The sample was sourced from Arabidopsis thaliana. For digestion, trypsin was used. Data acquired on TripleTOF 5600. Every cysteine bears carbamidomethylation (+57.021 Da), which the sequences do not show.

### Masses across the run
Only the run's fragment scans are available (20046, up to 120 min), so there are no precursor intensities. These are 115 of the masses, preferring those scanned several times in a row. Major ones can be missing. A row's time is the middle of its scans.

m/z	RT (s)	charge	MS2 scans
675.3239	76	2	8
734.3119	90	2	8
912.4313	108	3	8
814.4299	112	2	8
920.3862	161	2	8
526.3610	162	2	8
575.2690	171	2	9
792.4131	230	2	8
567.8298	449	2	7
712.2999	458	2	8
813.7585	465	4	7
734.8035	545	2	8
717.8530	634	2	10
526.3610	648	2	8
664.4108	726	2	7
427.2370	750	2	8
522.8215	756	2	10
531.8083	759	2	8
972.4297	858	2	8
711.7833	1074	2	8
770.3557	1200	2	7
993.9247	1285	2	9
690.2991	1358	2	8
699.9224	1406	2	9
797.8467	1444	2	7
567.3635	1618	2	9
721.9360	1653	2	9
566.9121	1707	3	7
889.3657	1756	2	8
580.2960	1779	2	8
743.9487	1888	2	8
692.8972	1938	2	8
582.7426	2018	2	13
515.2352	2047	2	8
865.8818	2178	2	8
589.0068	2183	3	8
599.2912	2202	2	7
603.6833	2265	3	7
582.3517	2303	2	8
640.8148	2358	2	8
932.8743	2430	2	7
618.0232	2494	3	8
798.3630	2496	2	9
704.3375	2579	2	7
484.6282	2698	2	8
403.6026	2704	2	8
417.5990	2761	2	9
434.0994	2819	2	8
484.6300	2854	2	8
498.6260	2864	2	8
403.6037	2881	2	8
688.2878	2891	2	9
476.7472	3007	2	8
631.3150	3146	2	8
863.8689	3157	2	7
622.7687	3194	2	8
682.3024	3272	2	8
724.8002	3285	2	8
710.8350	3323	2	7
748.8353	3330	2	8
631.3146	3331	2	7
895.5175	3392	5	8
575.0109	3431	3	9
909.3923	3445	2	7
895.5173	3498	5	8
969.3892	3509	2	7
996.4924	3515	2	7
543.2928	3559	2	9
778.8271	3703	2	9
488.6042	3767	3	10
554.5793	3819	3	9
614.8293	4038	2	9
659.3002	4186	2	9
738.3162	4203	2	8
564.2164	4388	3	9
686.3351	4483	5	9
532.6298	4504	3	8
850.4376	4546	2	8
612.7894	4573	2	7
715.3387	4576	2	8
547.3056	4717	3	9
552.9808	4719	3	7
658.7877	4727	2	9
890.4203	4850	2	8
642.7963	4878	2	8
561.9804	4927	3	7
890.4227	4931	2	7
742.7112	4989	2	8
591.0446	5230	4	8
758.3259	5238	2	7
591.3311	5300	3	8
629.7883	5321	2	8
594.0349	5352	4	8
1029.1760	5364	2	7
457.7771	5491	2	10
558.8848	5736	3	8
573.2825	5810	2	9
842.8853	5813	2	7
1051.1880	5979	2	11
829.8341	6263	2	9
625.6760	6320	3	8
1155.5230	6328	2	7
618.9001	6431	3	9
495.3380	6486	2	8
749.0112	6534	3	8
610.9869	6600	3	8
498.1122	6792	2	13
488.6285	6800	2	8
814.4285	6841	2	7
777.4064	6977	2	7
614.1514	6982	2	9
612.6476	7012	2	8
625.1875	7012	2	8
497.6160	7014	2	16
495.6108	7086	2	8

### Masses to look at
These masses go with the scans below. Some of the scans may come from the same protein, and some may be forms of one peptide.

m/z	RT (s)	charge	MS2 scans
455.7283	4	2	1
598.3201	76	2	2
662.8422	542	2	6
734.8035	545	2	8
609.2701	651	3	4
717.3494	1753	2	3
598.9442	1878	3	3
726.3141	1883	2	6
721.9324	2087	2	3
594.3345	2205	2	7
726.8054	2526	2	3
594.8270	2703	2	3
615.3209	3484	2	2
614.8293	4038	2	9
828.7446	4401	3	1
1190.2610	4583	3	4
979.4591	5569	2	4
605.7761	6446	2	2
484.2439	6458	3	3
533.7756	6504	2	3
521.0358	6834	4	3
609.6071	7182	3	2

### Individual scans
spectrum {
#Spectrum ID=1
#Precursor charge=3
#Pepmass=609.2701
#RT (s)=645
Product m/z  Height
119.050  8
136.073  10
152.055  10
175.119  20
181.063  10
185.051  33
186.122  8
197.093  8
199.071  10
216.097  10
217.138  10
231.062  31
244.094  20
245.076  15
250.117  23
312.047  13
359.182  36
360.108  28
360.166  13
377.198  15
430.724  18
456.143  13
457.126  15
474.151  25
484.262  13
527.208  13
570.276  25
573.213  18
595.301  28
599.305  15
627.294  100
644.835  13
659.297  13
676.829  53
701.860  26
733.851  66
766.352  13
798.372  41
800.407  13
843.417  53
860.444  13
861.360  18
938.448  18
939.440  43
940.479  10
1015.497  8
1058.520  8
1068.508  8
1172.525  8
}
Identified fragments:
  175.119 y1
  377.198 y2
  570.276 y8^2
  627.294 y9^2
  676.829 y10^2
  733.851 y11^2
  798.372 y12^2
  231.062 b2
  360.108 b3
  474.151 b4
  573.213 b5
  359.182 y2-18
  360.166 y2-17
  595.301 y9-64^2
  644.835 y10-64^2
  456.143 b4-18
  457.126 b4-17
  216.097 int(SQ)
  244.094 int(EN)
  245.076 int(DE)
Ranking: {"DDENVNSQPFM(ox)RW(ox)R": "70%", "something unlisted": "30%"}
Source protein: Ribulose bisphosphate carboxylase large chain (rbcL, O03042) (or a close relative), if the peptide is right

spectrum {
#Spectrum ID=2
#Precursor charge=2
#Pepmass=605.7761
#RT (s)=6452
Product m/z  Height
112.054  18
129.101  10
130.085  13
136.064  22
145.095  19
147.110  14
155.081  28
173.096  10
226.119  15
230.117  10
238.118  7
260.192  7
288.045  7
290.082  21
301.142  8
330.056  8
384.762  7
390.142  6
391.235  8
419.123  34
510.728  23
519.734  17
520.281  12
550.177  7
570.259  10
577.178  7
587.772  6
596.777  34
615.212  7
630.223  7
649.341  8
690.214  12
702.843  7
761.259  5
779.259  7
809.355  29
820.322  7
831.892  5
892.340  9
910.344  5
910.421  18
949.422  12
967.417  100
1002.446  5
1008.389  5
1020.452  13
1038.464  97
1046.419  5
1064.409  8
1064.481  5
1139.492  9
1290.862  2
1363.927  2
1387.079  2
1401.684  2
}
Identified fragments:
  260.192 y2
  391.235 y3
  520.281 y4
  809.355 y6
  967.417 y8
  1038.464 y9
  519.734 y9^2
  1139.492 y10
  570.259 y10^2
  820.322 b8
  129.101 y1-18
  130.085 y1-17
  949.422 y8-18
  1020.452 y9-18
  510.728 y9-18^2
  155.081 b2-18
  226.119 b3-18
  1046.419 b10-18
  145.095 a2
  596.777 precursor-18^2
  290.082 int(CE)
  390.142 int(AGTC)
  419.123 int(CEE)
Ranking: {"ATAGTCEEMIK": "50%", "ATAGTCEEMLK": "50%"}
Source protein: Ribulose bisphosphate carboxylase large chain (rbcL, O03042) (or a close relative)

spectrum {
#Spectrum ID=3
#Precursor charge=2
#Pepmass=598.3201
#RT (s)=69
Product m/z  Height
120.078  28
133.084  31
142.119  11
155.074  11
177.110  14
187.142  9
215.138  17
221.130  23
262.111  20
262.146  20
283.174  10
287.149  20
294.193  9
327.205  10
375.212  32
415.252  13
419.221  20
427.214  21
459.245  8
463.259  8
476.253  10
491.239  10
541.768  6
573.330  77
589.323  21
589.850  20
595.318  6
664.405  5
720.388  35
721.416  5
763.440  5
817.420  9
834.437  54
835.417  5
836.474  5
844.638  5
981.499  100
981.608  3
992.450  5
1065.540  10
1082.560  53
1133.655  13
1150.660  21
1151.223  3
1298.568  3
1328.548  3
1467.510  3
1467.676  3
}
Identified fragments:
  573.330 y5
  720.388 y6
  834.437 y7
  981.499 y8
  1082.560 y9
  215.138 b2
  476.253 b4
  459.245 y4-17
  817.420 y7-17
  1065.540 y9-17
  187.142 a2
  589.323 precursor-18^2
  120.078 immonium F
Ranking: {"ITFNFPTIDK": "99%"}
Source protein: Ribulose bisphosphate carboxylase large chain (rbcL, O03042)

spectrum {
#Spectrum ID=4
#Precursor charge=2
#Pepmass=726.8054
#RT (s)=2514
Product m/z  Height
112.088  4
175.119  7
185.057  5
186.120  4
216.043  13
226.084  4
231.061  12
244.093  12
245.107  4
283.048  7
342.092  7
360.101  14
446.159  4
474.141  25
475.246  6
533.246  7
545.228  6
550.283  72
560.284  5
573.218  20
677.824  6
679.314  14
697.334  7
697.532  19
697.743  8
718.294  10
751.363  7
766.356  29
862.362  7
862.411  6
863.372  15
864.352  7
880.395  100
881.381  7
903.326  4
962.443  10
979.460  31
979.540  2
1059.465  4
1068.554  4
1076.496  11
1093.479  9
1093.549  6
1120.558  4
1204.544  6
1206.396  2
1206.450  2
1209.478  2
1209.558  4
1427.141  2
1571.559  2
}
Identified fragments:
  175.119 y1
  550.283 y4
  679.314 y5
  766.356 y6
  880.395 y7
  979.460 y8
  231.061 b2
  360.101 b3
  474.141 b4
  573.218 b5
  903.326 b8
  533.246 y4-17
  863.372 y7-17
  962.443 y8-17
  1076.496 y9-17
  1204.544 y10-18
  342.092 b3-18
  718.294 precursor-17^2
  226.084 int(EN-18)
  244.093 int(EN)
Ranking: {"DDENVNSQ(deam)PFMR": "99%"}
Source protein: Ribulose bisphosphate carboxylase large chain (rbcL, O03042) (or a close relative)

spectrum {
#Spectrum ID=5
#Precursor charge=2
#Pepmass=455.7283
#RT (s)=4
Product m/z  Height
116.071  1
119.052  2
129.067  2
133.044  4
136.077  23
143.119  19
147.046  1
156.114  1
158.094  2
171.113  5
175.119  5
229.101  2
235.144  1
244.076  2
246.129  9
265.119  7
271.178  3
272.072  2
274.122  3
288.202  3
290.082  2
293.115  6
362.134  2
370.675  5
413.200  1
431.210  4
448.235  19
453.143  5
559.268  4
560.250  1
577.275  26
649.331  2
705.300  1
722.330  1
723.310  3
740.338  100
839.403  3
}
Identified fragments:
  175.119 y1
  288.202 y2
  448.235 y3
  577.275 y4
  740.338 y5
  370.675 y5^2
  839.403 y6
  171.113 b2
  158.094 y1-17
  271.178 y2-17
  431.210 y3-17
  559.268 y4-18
  560.250 y4-17
  722.330 y5-18
  723.310 y5-17
  143.119 a2
  246.129 int(CL-28)
  265.119 int(YE-28)
  272.072 int(EC-18)
  274.122 int(CL)
  290.082 int(EC)
  293.115 int(YE)
  453.143 int(YEC)
  133.044 immonium C(cam)
  136.077 immonium Y
Ranking: {"AVYECLR": "99%"}
Source protein: Ribulose bisphosphate carboxylase large chain (rbcL, O03042) (or a close relative)

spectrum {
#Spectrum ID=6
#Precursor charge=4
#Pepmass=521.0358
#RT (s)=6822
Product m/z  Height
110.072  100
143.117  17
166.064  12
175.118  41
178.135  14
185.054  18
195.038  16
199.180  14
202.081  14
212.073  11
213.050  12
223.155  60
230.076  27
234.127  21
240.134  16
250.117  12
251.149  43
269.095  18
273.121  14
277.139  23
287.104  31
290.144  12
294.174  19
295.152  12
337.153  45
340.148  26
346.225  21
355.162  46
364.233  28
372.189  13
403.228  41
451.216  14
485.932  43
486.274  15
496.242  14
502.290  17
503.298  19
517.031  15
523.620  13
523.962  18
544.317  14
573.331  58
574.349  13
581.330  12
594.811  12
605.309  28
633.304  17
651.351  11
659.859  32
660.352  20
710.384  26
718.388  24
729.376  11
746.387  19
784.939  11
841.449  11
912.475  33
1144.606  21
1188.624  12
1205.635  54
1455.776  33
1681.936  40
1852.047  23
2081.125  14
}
Identified fragments:
  175.118 y1
  290.144 y2
  403.228 y3
  502.290 y4
  573.331 y5
  710.384 y6
  841.449 y7
  912.475 y8
  1205.635 y10
  659.859 y11^2
  1455.776 y12
  485.932 y12^3
  784.939 y13^2
  523.620 y13^3
  1681.936 y14
  1852.047 y16
  230.076 b2
  287.104 b3
  273.121 y2-17
  1188.624 y10-17
  594.811 y10-17^2
  651.351 y11-17^2
  213.050 b2-17
  496.242 b5-17
  746.387 b7-17
  202.081 a2
  223.155 int(LH-28)
  251.149 int(LH)
  364.233 int(LLH)
  110.072 immonium H
Ranking: {"DNGLLLHIHRAMHAVIDR": "99%"}
Source protein: Ribulose bisphosphate carboxylase large chain (rbcL, O03042)

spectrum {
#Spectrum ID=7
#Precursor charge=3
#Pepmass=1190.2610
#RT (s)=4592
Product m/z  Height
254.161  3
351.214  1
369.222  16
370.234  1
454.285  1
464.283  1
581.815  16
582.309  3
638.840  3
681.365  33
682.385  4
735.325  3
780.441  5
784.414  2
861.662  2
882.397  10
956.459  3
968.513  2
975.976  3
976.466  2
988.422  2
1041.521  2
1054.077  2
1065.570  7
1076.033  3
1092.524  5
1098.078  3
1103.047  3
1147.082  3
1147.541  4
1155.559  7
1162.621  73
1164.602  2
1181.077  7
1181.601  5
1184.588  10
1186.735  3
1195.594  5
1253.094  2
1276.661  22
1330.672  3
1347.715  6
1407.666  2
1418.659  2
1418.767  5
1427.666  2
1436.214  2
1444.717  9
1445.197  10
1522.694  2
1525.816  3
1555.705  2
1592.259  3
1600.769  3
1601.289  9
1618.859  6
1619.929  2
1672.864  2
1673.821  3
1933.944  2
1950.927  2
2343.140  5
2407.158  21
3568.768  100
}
Identified fragments:
  369.222 y3
  681.365 y6
  780.441 y7
  968.513 y9
  1065.570 y10
  1162.621 y11
  581.815 y11^2
  1276.661 y12
  638.840 y12^2
  1347.715 y13
  1418.767 y14
  1618.859 y16
  1195.594 y23^2
  254.161 b2
  735.325 b6
  882.397 b7
  1092.524 b9
  1407.666 b12
  1522.694 b13
  1950.927 b17
  975.976 b17^2
  1076.033 b19^2
  2407.158 b22
  1444.717 b27^2
  1600.769 b30^2
  351.214 y3-18
  1330.672 y13-17
  784.414 b7-98
  1103.047 b20-17^2
  1098.078 b21-98^2
  1436.214 b27-17^2
  1592.259 b30-17^2
  1184.588 precursor-17^3
  3568.768 precursor
Ranking: {"RPS(ph)QSVFPISLDDLSDISLAANPPSTVPTNPPR": "55%", "RPSQS(ph)VFPISLDDLSDISLAANPPSTVPTNPPR": "45%"}
Source protein: At5g02550 (At5g02550, Q9LZ47)

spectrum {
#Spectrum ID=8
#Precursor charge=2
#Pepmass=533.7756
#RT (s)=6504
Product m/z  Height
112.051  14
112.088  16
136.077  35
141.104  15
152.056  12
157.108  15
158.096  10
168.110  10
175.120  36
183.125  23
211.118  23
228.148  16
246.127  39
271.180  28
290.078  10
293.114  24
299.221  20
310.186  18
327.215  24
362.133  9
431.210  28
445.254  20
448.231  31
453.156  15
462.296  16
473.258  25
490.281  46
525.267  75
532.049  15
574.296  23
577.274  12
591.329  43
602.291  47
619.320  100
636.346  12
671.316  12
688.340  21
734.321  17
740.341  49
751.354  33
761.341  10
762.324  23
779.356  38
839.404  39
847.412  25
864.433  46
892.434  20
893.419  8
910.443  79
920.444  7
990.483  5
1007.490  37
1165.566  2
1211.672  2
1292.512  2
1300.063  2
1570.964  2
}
Compared with scan 5, the neutral mass is about 156.09 Da heavier. Recurring here: scan 5's y1, y3, y4, y5 and y6. Moved by the same mass: that scan's b2 to 327.215 (b3 here).
Identified fragments:
  175.120 y1
  448.231 y3
  577.274 y4
  740.341 y5
  839.404 y6
  910.443 y7
  228.148 b2
  327.215 b3
  490.281 b4
  619.320 b5
  779.356 b6
  892.434 b7
  157.108 y1-18
  271.180 y2-17
  431.210 y3-17
  893.419 y7-17
  211.118 b2-17
  310.186 b3-17
  473.258 b4-17
  602.291 b5-17
  761.341 b6-18
  762.324 b6-17
  299.221 a3
  591.329 a5
  751.354 a6
  525.267 precursor-17^2
  293.114 int(YE)
  112.088 immonium R-17
  136.077 immonium Y
Ranking: {"RAVYECLR": "99%"}
Source protein: Ribulose bisphosphate carboxylase large chain (rbcL, O03042) (or a close relative)

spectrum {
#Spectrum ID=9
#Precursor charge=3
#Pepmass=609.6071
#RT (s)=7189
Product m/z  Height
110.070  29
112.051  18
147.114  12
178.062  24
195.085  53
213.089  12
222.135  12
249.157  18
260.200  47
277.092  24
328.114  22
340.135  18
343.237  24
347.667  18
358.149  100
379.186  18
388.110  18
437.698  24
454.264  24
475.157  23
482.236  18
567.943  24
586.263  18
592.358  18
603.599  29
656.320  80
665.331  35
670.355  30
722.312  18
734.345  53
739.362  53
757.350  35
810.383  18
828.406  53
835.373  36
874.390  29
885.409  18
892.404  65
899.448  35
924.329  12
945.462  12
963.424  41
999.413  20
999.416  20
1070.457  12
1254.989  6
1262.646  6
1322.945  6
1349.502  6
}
Identified fragments:
  147.114 y1
  260.200 y2
  999.413 y8
  1070.457 y9
  586.263 y10^2
  195.085 b2
  358.149 b3
  656.320 b6
  757.350 b7
  379.186 b7^2
  828.406 b8
  885.409 b9
  340.135 b3-18
  739.362 b7-18
  810.383 b8-18
  603.599 precursor-18^3
  110.070 immonium H
Ranking: {"GHYLNATAGTCEEM(diox)IK": "45%", "GHYLNATAGTCEEM(diox)LK": "45%", "something unlisted": "10%"}
Source protein: Ribulose bisphosphate carboxylase large chain (rbcL, O03042) (or a close relative)

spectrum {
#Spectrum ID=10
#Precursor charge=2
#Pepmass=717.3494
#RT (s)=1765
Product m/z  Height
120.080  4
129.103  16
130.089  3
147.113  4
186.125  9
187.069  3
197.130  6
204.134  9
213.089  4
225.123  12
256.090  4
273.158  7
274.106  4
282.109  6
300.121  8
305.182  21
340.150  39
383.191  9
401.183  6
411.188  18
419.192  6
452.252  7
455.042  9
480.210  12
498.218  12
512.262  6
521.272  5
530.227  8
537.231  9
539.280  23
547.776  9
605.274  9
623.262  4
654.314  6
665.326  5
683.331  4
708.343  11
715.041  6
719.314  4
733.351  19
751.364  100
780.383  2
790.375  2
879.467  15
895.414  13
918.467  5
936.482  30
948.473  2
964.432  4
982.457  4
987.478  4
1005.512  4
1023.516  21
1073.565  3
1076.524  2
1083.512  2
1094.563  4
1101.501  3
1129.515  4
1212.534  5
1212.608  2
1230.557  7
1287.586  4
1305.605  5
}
Identified fragments:
  147.113 y1
  204.134 y2
  305.182 y3
  452.252 y4
  539.280 y5
  654.314 y6
  751.364 y7
  879.467 y8
  936.482 y9
  1023.516 y10
  512.262 y10^2
  1094.563 y11
  547.776 y11^2
  225.123 b2
  340.150 b3
  411.188 b4
  498.218 b5
  683.331 b7
  780.383 b8
  895.414 b9
  982.457 b10
  1129.515 b11
  1230.557 b12
  1287.586 b13
  129.103 y1-18
  186.125 y2-18
  521.272 y5-18
  733.351 y7-18
  918.467 y9-18
  1005.512 y10-18
  1076.524 y11-18
  480.210 b5-18
  537.231 b6-18
  665.326 b7-18
  964.432 b10-18
  1212.534 b12-18
  197.130 a2
  383.191 a4
  708.343 precursor-18^2
  273.158 int(SGK)
  282.109 int(PDS-18)
  300.121 int(PDS)
  120.080 immonium F
Ranking: {"(pyro)-QLDASGKPDSFTGK": "99%"}
Source protein: Oxygen-evolving enhancer protein 1-1, chloroplastic (PSBO1, P23321)

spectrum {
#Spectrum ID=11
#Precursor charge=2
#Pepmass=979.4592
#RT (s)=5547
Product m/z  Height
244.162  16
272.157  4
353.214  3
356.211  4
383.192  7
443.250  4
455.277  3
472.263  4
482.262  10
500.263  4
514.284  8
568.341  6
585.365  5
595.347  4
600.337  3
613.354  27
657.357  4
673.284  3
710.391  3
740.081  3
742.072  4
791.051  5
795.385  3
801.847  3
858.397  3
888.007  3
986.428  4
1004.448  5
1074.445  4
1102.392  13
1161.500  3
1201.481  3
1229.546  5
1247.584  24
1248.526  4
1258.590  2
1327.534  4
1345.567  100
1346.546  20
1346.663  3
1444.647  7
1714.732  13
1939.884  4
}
Identified fragments:
  244.162 y2
  600.337 y5
  657.357 y6
  1074.445 y9
  1161.500 y10
  1248.526 y11
  1345.567 y12
  673.284 y12^2
  1444.647 y13
  801.847 y15^2
  858.397 y16^2
  356.211 b3
  443.250 b4
  514.284 b5
  613.354 b6
  1714.732 b16
  1247.584 y12-98
  1327.534 y12-18
  1346.663 y13-98
  595.347 b6-18
  272.157 int(LSA)
Ranking: {"LELSAVPSSYS(ph)SGQLDPK": "45%", "LELSAVPSSYSS(ph)GQLDPK": "45%"}
Source protein: glucose-6-phosphate 1-epimerase (At5g57330, A0A178UC08)

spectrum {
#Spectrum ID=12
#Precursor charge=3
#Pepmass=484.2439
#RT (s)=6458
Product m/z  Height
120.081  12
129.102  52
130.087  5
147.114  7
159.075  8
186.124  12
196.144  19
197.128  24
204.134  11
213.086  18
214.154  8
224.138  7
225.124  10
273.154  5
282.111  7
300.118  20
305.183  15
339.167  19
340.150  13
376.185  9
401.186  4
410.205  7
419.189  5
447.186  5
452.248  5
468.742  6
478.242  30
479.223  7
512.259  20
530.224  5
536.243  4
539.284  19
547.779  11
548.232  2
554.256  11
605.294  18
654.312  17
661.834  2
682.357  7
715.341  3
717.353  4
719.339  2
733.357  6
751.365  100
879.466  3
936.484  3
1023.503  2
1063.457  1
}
Compared with scan 10, the neutral mass is about 17.03 Da heavier. The peaks in common include that scan's y5, y6, y7, y8, y9, y10, y10^2 and y11^2.
Identified fragments:
  147.114 y1
  204.134 y2
  305.183 y3
  452.248 y4
  539.284 y5
  654.312 y6
  751.365 y7
  376.185 y7^2
  879.466 y8
  936.484 y9
  468.742 y9^2
  1023.503 y10
  512.259 y10^2
  547.779 y11^2
  605.294 y12^2
  661.834 y13^2
  129.102 y1-18
  130.087 y1-17
  186.124 y2-18
  733.357 y7-18
  224.138 b2-18
  225.124 b2-17
  339.167 b3-18
  340.150 b3-17
  410.205 b4-18
  554.256 b6-18
  682.357 b7-18
  214.154 a2
  478.242 precursor-18^3
  159.075 int(AS)
  213.086 int(PD)
  282.111 int(PDS-18)
  300.118 int(PDS)
  447.186 int(PDSF)
  120.081 immonium F
Ranking: {"QLDASGKPDSFTGK": "99%"}
Source protein: Oxygen-evolving enhancer protein 1-1, chloroplastic (PSBO1, P23321)

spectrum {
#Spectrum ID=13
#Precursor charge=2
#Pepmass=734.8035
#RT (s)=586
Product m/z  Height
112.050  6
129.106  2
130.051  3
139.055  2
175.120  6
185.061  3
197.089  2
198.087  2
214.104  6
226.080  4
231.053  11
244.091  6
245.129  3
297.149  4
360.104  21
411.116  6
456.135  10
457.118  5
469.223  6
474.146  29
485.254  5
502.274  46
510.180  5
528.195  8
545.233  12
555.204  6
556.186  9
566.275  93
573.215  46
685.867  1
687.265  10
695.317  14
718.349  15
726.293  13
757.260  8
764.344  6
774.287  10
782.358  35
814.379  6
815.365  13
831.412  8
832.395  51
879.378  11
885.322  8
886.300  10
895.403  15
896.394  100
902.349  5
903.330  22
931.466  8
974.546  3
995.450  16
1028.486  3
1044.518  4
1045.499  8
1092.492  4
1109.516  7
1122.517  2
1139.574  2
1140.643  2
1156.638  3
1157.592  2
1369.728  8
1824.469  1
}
Compared with scan 4, the neutral mass is about 16.00 Da heavier. The peaks in common include that scan's b3, b4, b5, b8 and y1. Shifted by that mass: that scan's y4 to 566.275, y5 to 695.317, y6 to 782.358, y7 to 896.394, y8 to 995.450.
Identified fragments:
  175.120 y1
  469.223 y3
  566.275 y4
  695.317 y5
  782.358 y6
  896.394 y7
  995.450 y8
  1109.516 y9
  360.104 b3
  474.146 b4
  573.215 b5
  687.265 b6
  774.287 b7
  903.330 b8
  502.274 y4-64
  718.349 y6-64
  764.344 y6-18
  832.395 y7-64
  879.378 y7-17
  931.466 y8-64
  1092.492 y9-17
  456.135 b4-18
  457.118 b4-17
  555.204 b5-18
  556.186 b5-17
  757.260 b7-17
  885.322 b8-18
  886.300 b8-17
  726.293 precursor-17^2
  244.091 int(EN)
  245.129 int(PF)
Ranking: {"DDENVNSQ(deam)PFM(ox)R": "99%"}
Source protein: Ribulose bisphosphate carboxylase large chain (rbcL, O03042) (or a close relative)

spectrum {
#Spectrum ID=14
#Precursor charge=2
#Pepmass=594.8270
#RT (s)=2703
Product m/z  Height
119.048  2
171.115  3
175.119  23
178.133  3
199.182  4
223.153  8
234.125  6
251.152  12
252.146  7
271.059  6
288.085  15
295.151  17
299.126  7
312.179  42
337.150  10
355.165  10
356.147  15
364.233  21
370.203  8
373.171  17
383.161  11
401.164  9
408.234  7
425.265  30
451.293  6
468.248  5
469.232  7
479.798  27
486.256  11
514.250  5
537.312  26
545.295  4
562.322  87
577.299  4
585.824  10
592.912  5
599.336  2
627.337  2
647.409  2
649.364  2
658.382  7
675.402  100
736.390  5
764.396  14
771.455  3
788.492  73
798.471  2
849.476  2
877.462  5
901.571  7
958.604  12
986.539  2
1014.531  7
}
Identified fragments:
  175.119 y1
  312.179 y2
  425.265 y3
  562.322 y4
  675.402 y5
  788.492 y6
  901.571 y7
  451.293 y7^2
  958.604 y8
  479.798 y8^2
  537.312 y9^2
  288.085 b3
  401.164 b4
  514.250 b5
  627.337 b6
  764.396 b7
  877.462 b8
  1014.531 b9
  295.151 y2-17
  408.234 y3-17
  545.295 y4-17
  658.382 y5-17
  771.455 y6-17
  271.059 b3-17
  383.161 b4-18
  373.171 a4
  486.256 a5
  599.336 a6
  986.539 a9
  585.824 precursor-18^2
  171.115 int(GL)
  251.152 int(LH)
  364.233 int(LLH)
Ranking: {"DN(deam)GLLLHIHR": "99%"}
Source protein: Ribulose bisphosphate carboxylase large chain (rbcL, O03042)

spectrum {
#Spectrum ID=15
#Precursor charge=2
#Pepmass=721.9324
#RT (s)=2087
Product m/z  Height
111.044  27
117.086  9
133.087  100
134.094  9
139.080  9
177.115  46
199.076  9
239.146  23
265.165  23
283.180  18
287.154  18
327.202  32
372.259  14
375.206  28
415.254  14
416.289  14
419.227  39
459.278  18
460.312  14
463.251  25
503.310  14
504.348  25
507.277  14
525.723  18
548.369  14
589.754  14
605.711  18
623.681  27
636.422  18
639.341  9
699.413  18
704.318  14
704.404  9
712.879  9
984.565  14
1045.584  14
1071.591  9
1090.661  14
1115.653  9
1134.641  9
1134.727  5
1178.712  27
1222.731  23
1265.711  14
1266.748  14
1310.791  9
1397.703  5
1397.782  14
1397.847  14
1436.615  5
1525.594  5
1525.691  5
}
Identified fragments: no assignments
Ranking: no reliable match

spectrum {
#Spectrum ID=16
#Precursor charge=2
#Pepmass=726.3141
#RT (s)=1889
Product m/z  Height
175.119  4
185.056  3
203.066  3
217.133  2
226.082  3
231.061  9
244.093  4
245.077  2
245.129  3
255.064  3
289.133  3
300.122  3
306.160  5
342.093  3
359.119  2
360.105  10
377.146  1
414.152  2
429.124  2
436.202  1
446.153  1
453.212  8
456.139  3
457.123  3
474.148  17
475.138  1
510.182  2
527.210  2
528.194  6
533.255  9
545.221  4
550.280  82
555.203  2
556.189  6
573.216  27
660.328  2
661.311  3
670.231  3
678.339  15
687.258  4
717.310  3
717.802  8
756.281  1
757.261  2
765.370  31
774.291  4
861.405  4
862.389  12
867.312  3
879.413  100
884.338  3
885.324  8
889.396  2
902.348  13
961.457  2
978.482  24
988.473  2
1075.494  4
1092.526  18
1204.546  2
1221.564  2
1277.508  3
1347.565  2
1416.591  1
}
Compared with scan 4, the neutral mass is about 0.98 Da lighter. Recurring here: scan 4's b2, b3, b4, b5, y1 and y4. Shifted by that mass: scan 4's b8 to 902.348, y5 to 678.339, y6 to 765.370, y7 to 879.413, y8 to 978.482.
Identified fragments:
  175.119 y1
  306.160 y2
  550.280 y4
  678.339 y5
  765.370 y6
  879.413 y7
  978.482 y8
  1092.526 y9
  1221.564 y10
  231.061 b2
  360.105 b3
  474.148 b4
  573.216 b5
  687.258 b6
  774.291 b7
  902.348 b8
  1277.508 b11
  289.133 y2-17
  436.202 y3-17
  533.255 y4-17
  661.311 y5-17
  861.405 y7-18
  862.389 y7-17
  961.457 y8-17
  1075.494 y9-17
  1204.546 y10-17
  342.093 b3-18
  456.139 b4-18
  457.123 b4-17
  555.203 b5-18
  556.189 b5-17
  670.231 b6-17
  756.281 b7-18
  757.261 b7-17
  884.338 b8-18
  885.324 b8-17
  203.066 a2
  446.153 a4
  545.221 a5
  717.310 precursor-18^2
  717.802 precursor-17^2
  217.133 int(PF-28)
  226.082 int(EN-18)
  244.093 int(EN)
  245.077 int(DE)
  245.129 int(PF)
  359.119 int(DEN)
Ranking: {"DDENVNSQPFMR": "99%"}
Source protein: Ribulose bisphosphate carboxylase large chain (rbcL, O03042) (or a close relative)

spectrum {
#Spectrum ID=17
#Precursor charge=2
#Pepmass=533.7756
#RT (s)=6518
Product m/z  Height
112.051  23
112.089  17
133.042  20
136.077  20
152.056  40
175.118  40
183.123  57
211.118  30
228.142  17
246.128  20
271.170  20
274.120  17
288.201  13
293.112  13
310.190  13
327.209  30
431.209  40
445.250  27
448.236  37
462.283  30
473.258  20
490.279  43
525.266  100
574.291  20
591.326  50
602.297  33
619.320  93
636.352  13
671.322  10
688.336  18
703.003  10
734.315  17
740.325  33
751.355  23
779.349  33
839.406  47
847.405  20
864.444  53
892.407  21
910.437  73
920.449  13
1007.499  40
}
The same precursor as scan 8 and at about the same time. The peaks in common include that scan's b4, b5, b6, y1, y3, y5, y6 and y7.
Identified fragments:
  175.118 y1
  288.201 y2
  448.236 y3
  740.325 y5
  839.406 y6
  910.437 y7
  228.142 b2
  327.209 b3
  490.279 b4
  619.320 b5
  779.349 b6
  271.170 y2-17
  431.209 y3-17
  211.118 b2-17
  310.190 b3-17
  473.258 b4-17
  602.297 b5-17
  462.283 a4
  591.326 a5
  751.355 a6
  525.266 precursor-17^2
  246.128 int(CL-28)
  274.120 int(CL)
  293.112 int(YE)
  133.042 immonium C(cam)
  136.077 immonium Y
Ranking: {"RAVYECLR": "99%"}
Source protein: Ribulose bisphosphate carboxylase large chain (rbcL, O03042) (or a close relative)

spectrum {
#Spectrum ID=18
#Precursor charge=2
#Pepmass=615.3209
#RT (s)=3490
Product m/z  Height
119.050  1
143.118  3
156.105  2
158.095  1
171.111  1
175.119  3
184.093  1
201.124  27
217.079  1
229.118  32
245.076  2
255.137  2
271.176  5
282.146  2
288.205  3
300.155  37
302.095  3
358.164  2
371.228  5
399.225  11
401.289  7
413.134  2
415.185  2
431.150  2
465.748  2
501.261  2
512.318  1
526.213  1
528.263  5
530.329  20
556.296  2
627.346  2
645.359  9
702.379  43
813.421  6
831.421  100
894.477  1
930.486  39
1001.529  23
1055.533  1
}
Identified fragments:
  175.119 y1
  288.205 y2
  401.289 y3
  530.329 y4
  645.359 y5
  702.379 y6
  831.421 y7
  930.486 y8
  465.748 y8^2
  1001.529 y9
  501.261 y9^2
  229.118 b2
  300.155 b3
  399.225 b4
  528.263 b5
  1055.533 b10
  158.095 y1-17
  271.176 y2-17
  512.318 y4-18
  627.346 y5-18
  813.421 y7-18
  282.146 b3-18
  201.124 a2
  371.228 a4
  245.076 int(N(deam)E)
  358.164 int(N(deam)EI)
  415.185 int(GN(deam)EI)
Ranking: {"DLAVEGN(deam)EIIR": "99%"}
Source protein: Ribulose bisphosphate carboxylase large chain (rbcL, O03042)

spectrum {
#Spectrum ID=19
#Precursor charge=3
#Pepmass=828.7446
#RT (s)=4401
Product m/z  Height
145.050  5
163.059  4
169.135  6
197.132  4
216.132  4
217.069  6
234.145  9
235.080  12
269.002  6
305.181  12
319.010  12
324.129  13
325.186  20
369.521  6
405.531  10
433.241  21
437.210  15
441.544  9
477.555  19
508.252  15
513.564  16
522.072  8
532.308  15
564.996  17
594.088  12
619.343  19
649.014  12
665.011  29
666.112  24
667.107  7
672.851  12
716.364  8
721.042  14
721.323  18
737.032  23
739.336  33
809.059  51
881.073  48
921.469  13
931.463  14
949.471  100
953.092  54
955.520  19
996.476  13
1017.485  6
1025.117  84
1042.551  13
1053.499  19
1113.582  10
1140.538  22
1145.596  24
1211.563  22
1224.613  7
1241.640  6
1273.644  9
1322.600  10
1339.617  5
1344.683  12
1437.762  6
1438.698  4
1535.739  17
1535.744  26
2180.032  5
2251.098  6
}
Identified fragments:
  234.145 y2
  305.181 y3
  433.241 y4
  532.308 y5
  619.343 y6
  996.476 y9
  1053.499 y10
  1140.538 y11
  1211.563 y12
  1339.617 y13
  1438.698 y14
  1535.744 y15
  324.129 b3
  437.210 b4
  508.252 b5
  739.336 b8
  949.471 b10
  1145.596 b12
  1273.644 b13
  1344.683 b14
  672.851 b14^2
  716.364 b15^2
  2180.032 b22
  2251.098 b23
  216.132 y2-18
  955.520 y10-98
  1042.551 y11-98
  1113.582 y12-98
  1241.640 y13-98
  1322.600 y13-17
  1437.762 y15-98
  235.080 b2-18
  721.323 b8-18
  931.463 b10-18
  1017.485 b21-18^2
  325.186 int(PVQ)
Ranking: {"HDAIASGSPLPVQASGS(ph)PLSVQASK": "98%"}
Source protein: TOM1-like protein 6 (TOL6, O80910)

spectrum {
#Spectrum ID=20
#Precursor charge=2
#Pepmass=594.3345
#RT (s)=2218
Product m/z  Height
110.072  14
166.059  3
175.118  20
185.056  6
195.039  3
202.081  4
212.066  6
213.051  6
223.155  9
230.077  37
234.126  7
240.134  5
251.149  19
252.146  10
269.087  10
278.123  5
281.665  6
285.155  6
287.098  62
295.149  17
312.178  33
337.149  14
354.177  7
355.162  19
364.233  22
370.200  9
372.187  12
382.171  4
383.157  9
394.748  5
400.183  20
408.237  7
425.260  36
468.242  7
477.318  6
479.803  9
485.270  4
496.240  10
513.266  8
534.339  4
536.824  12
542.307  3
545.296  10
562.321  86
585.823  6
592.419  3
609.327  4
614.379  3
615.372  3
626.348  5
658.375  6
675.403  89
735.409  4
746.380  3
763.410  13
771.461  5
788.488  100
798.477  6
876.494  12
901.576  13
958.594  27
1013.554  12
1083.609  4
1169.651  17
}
Relative to scan 14, the neutral mass is about 0.98 Da lighter. Shared peaks include that scan's y2, y3, y4, y5, y6, y7, y8 and y8^2. Moved by the same mass: scan 14's b3 to 287.098, b4 to 400.183, b5 to 513.266, b6 to 626.348, b7 to 763.410.
Identified fragments:
  175.118 y1
  312.178 y2
  425.260 y3
  562.321 y4
  675.403 y5
  788.488 y6
  394.748 y6^2
  901.576 y7
  958.594 y8
  479.803 y8^2
  536.824 y9^2
  230.077 b2
  287.098 b3
  400.183 b4
  513.266 b5
  626.348 b6
  763.410 b7
  876.494 b8
  1013.554 b9
  295.149 y2-17
  408.237 y3-17
  545.296 y4-17
  658.375 y5-17
  771.461 y6-17
  212.066 b2-18
  213.051 b2-17
  269.087 b3-18
  382.171 b4-18
  383.157 b4-17
  496.240 b5-17
  609.327 b6-17
  746.380 b7-17
  202.081 a2
  372.187 a4
  485.270 a5
  585.823 precursor-17^2
  223.155 int(LH-28)
  251.149 int(LH)
  285.155 int(NGL)
  364.233 int(LLH)
  477.318 int(LLLH)
  110.072 immonium H
Ranking: {"DNGLLLHIHR": "99%"}
Source protein: Ribulose bisphosphate carboxylase large chain (rbcL, O03042)

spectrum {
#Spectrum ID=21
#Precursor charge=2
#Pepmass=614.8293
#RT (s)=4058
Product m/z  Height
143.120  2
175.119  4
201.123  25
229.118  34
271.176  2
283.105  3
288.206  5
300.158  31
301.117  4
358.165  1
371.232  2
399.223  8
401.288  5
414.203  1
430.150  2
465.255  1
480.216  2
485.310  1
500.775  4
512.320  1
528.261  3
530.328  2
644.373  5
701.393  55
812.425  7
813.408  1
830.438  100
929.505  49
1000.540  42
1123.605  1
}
Relative to scan 18, the neutral mass is about 0.98 Da lighter. The peaks in common include that scan's b2, b3, b4, b5, y1, y2, y3 and y4. Moved by the same mass, divided by the ion's charge: that scan's y5 to 644.373, y6 to 701.393, y7 to 830.438, y8 to 929.505, y8^2 to 465.255.
Identified fragments:
  175.119 y1
  288.206 y2
  401.288 y3
  530.328 y4
  644.373 y5
  701.393 y6
  830.438 y7
  929.505 y8
  465.255 y8^2
  1000.540 y9
  500.775 y9^2
  229.118 b2
  300.158 b3
  399.223 b4
  528.261 b5
  271.176 y2-17
  512.320 y4-18
  812.425 y7-18
  813.408 y7-17
  201.123 a2
  371.232 a4
  283.105 int(EGN-18)
  301.117 int(EGN)
Ranking: {"DLAVEGNEIIR": "99%"}
Source protein: Ribulose bisphosphate carboxylase large chain (rbcL, O03042)

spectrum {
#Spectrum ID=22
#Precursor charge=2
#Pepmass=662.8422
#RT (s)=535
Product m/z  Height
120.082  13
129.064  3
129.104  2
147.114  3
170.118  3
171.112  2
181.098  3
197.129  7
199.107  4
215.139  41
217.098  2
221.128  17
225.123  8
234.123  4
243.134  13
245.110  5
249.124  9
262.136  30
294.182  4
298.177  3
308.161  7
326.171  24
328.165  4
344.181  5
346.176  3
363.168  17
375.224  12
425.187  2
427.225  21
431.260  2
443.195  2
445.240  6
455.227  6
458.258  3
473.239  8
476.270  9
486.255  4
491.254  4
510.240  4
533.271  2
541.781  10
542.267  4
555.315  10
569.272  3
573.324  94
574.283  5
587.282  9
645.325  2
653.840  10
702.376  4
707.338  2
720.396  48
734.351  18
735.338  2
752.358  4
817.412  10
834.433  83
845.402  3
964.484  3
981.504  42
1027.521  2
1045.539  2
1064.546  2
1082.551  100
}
Compared with scan 3, the neutral mass is about 129.04 Da heavier. The peaks in common include scan 3's y5, y6, y7, y8 and y9. Moved by the same mass: that scan's b2 to 344.181 (b3 here).
Identified fragments:
  147.114 y1
  262.136 y2
  375.224 y3
  476.270 y4
  573.324 y5
  720.396 y6
  834.433 y7
  981.504 y8
  1082.551 y9
  541.781 y9^2
  243.134 b2
  344.181 b3
  491.254 b4
  752.358 b6
  245.110 y2-17
  458.258 y4-18
  555.315 y5-18
  702.376 y6-18
  817.412 y7-17
  964.484 y8-17
  1064.546 y9-18
  533.271 y9-17^2
  225.123 b2-18
  326.171 b3-18
  473.239 b4-18
  587.282 b5-18
  734.351 b6-18
  735.338 b6-17
  1045.539 b9-18
  215.139 a2
  653.840 precursor-18^2
  171.112 int(PT-28)
  181.098 int(PT-18)
  199.107 int(PT)
  221.128 int(TF-28)
  249.124 int(TF)
  328.165 int(FPT-18)
  346.176 int(FPT)
  363.168 int(TFN)
  120.082 immonium F
Ranking: {"EITFNFPTIDK": "99%"}
Source protein: Ribulose bisphosphate carboxylase large chain (rbcL, O03042)

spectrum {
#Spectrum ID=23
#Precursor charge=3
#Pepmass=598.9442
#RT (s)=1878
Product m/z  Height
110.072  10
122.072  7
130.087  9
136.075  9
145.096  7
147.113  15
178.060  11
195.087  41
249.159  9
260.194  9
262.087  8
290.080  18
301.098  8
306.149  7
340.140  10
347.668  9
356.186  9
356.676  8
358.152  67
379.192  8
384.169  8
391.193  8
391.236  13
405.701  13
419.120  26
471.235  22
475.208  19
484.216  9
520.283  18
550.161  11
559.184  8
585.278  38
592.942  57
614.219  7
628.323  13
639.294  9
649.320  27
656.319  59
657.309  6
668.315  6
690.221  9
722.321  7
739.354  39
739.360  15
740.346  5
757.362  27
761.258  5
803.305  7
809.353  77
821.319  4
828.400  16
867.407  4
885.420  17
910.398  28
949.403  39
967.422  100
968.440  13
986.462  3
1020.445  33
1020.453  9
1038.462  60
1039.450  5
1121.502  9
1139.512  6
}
Identified fragments:
  147.113 y1
  260.194 y2
  391.236 y3
  520.283 y4
  649.320 y5
  809.353 y6
  910.398 y7
  967.422 y8
  484.216 y8^2
  1038.462 y9
  1139.512 y10
  195.087 b2
  358.152 b3
  471.235 b4
  585.278 b5
  656.319 b6
  757.362 b7
  379.192 b7^2
  828.400 b8
  885.420 b9
  986.462 b10
  130.087 y1-17
  949.403 y8-18
  475.208 y8-18^2
  1020.453 y9-18
  1121.502 y10-18
  340.140 b3-18
  639.294 b6-17
  739.354 b7-18
  740.346 b7-17
  405.701 b8-18^2
  867.407 b9-18
  628.323 a6
  592.942 precursor-18^3
  262.087 int(TC)
  290.080 int(CE)
  419.120 int(CEE)
  550.161 int(CEEM)
  110.072 immonium H
  136.075 immonium Y
Ranking: {"GHYLNATAGTCEEMIK": "50%", "GHYLNATAGTCEEMLK": "50%"}
Source protein: Ribulose bisphosphate carboxylase large chain (rbcL, O03042) (or a close relative)

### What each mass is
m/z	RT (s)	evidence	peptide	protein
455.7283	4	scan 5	AVYECLR	rbcL (or a close relative)
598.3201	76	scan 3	ITFNFPTIDK	rbcL
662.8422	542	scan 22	EITFNFPTIDK	rbcL
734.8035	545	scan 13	DDENVNSQ(deam)PFM(ox)R	rbcL (or a close relative)
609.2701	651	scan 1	DDENVNSQPFM(ox)RW(ox)R (uncertain)	rbcL (or a close relative), if the peptide is right
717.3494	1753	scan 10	(pyro)-QLDASGKPDSFTGK	PSBO1
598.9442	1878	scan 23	GHYLNATAGTCEEMIK (I or L uncertain)	rbcL (or a close relative)
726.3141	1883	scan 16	DDENVNSQPFMR	rbcL (or a close relative)
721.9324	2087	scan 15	unassigned	-
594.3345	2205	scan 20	DNGLLLHIHR	rbcL
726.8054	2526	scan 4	DDENVNSQ(deam)PFMR	rbcL (or a close relative)
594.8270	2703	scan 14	DN(deam)GLLLHIHR	rbcL
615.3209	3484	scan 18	DLAVEGN(deam)EIIR	rbcL
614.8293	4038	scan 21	DLAVEGNEIIR	rbcL
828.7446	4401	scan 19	HDAIASGSPLPVQASGS(ph)PLSVQASK	TOL6
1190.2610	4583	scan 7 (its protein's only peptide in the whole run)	RPS(ph)QSVFPISLDDLSDISLAANPPSTVPTNPPR (site uncertain)	At5g02550 (Q9LZ47) (rests on one peptide)
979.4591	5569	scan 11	LELSAVPSSYS(ph)SGQLDPK (site uncertain)	glucose-6-phosphate 1-epimerase (A0A178UC08)
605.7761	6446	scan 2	ATAGTCEEMIK (I or L uncertain)	rbcL (or a close relative)
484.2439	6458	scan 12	QLDASGKPDSFTGK	PSBO1
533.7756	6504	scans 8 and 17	RAVYECLR	rbcL (or a close relative)
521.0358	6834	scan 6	DNGLLLHIHRAMHAVIDR	rbcL
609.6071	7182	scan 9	GHYLNATAGTCEEM(diox)IK (I or L uncertain)	rbcL (or a close relative)

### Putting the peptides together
- Scans 2, 3, 4, 5, 6, 8, 9, 13, 14, 16, 17, 18, 20, 21, 22 and 23: 10 peptides of Ribulose bisphosphate carboxylase large chain (rbcL, O03042). These scans cover residues 187-194, 202-213, 237-252, 286-303, 436-446 and 464-474 of its 479 residues. 5 of the peptides could also come from a close relative. Scan 1 may belong here too.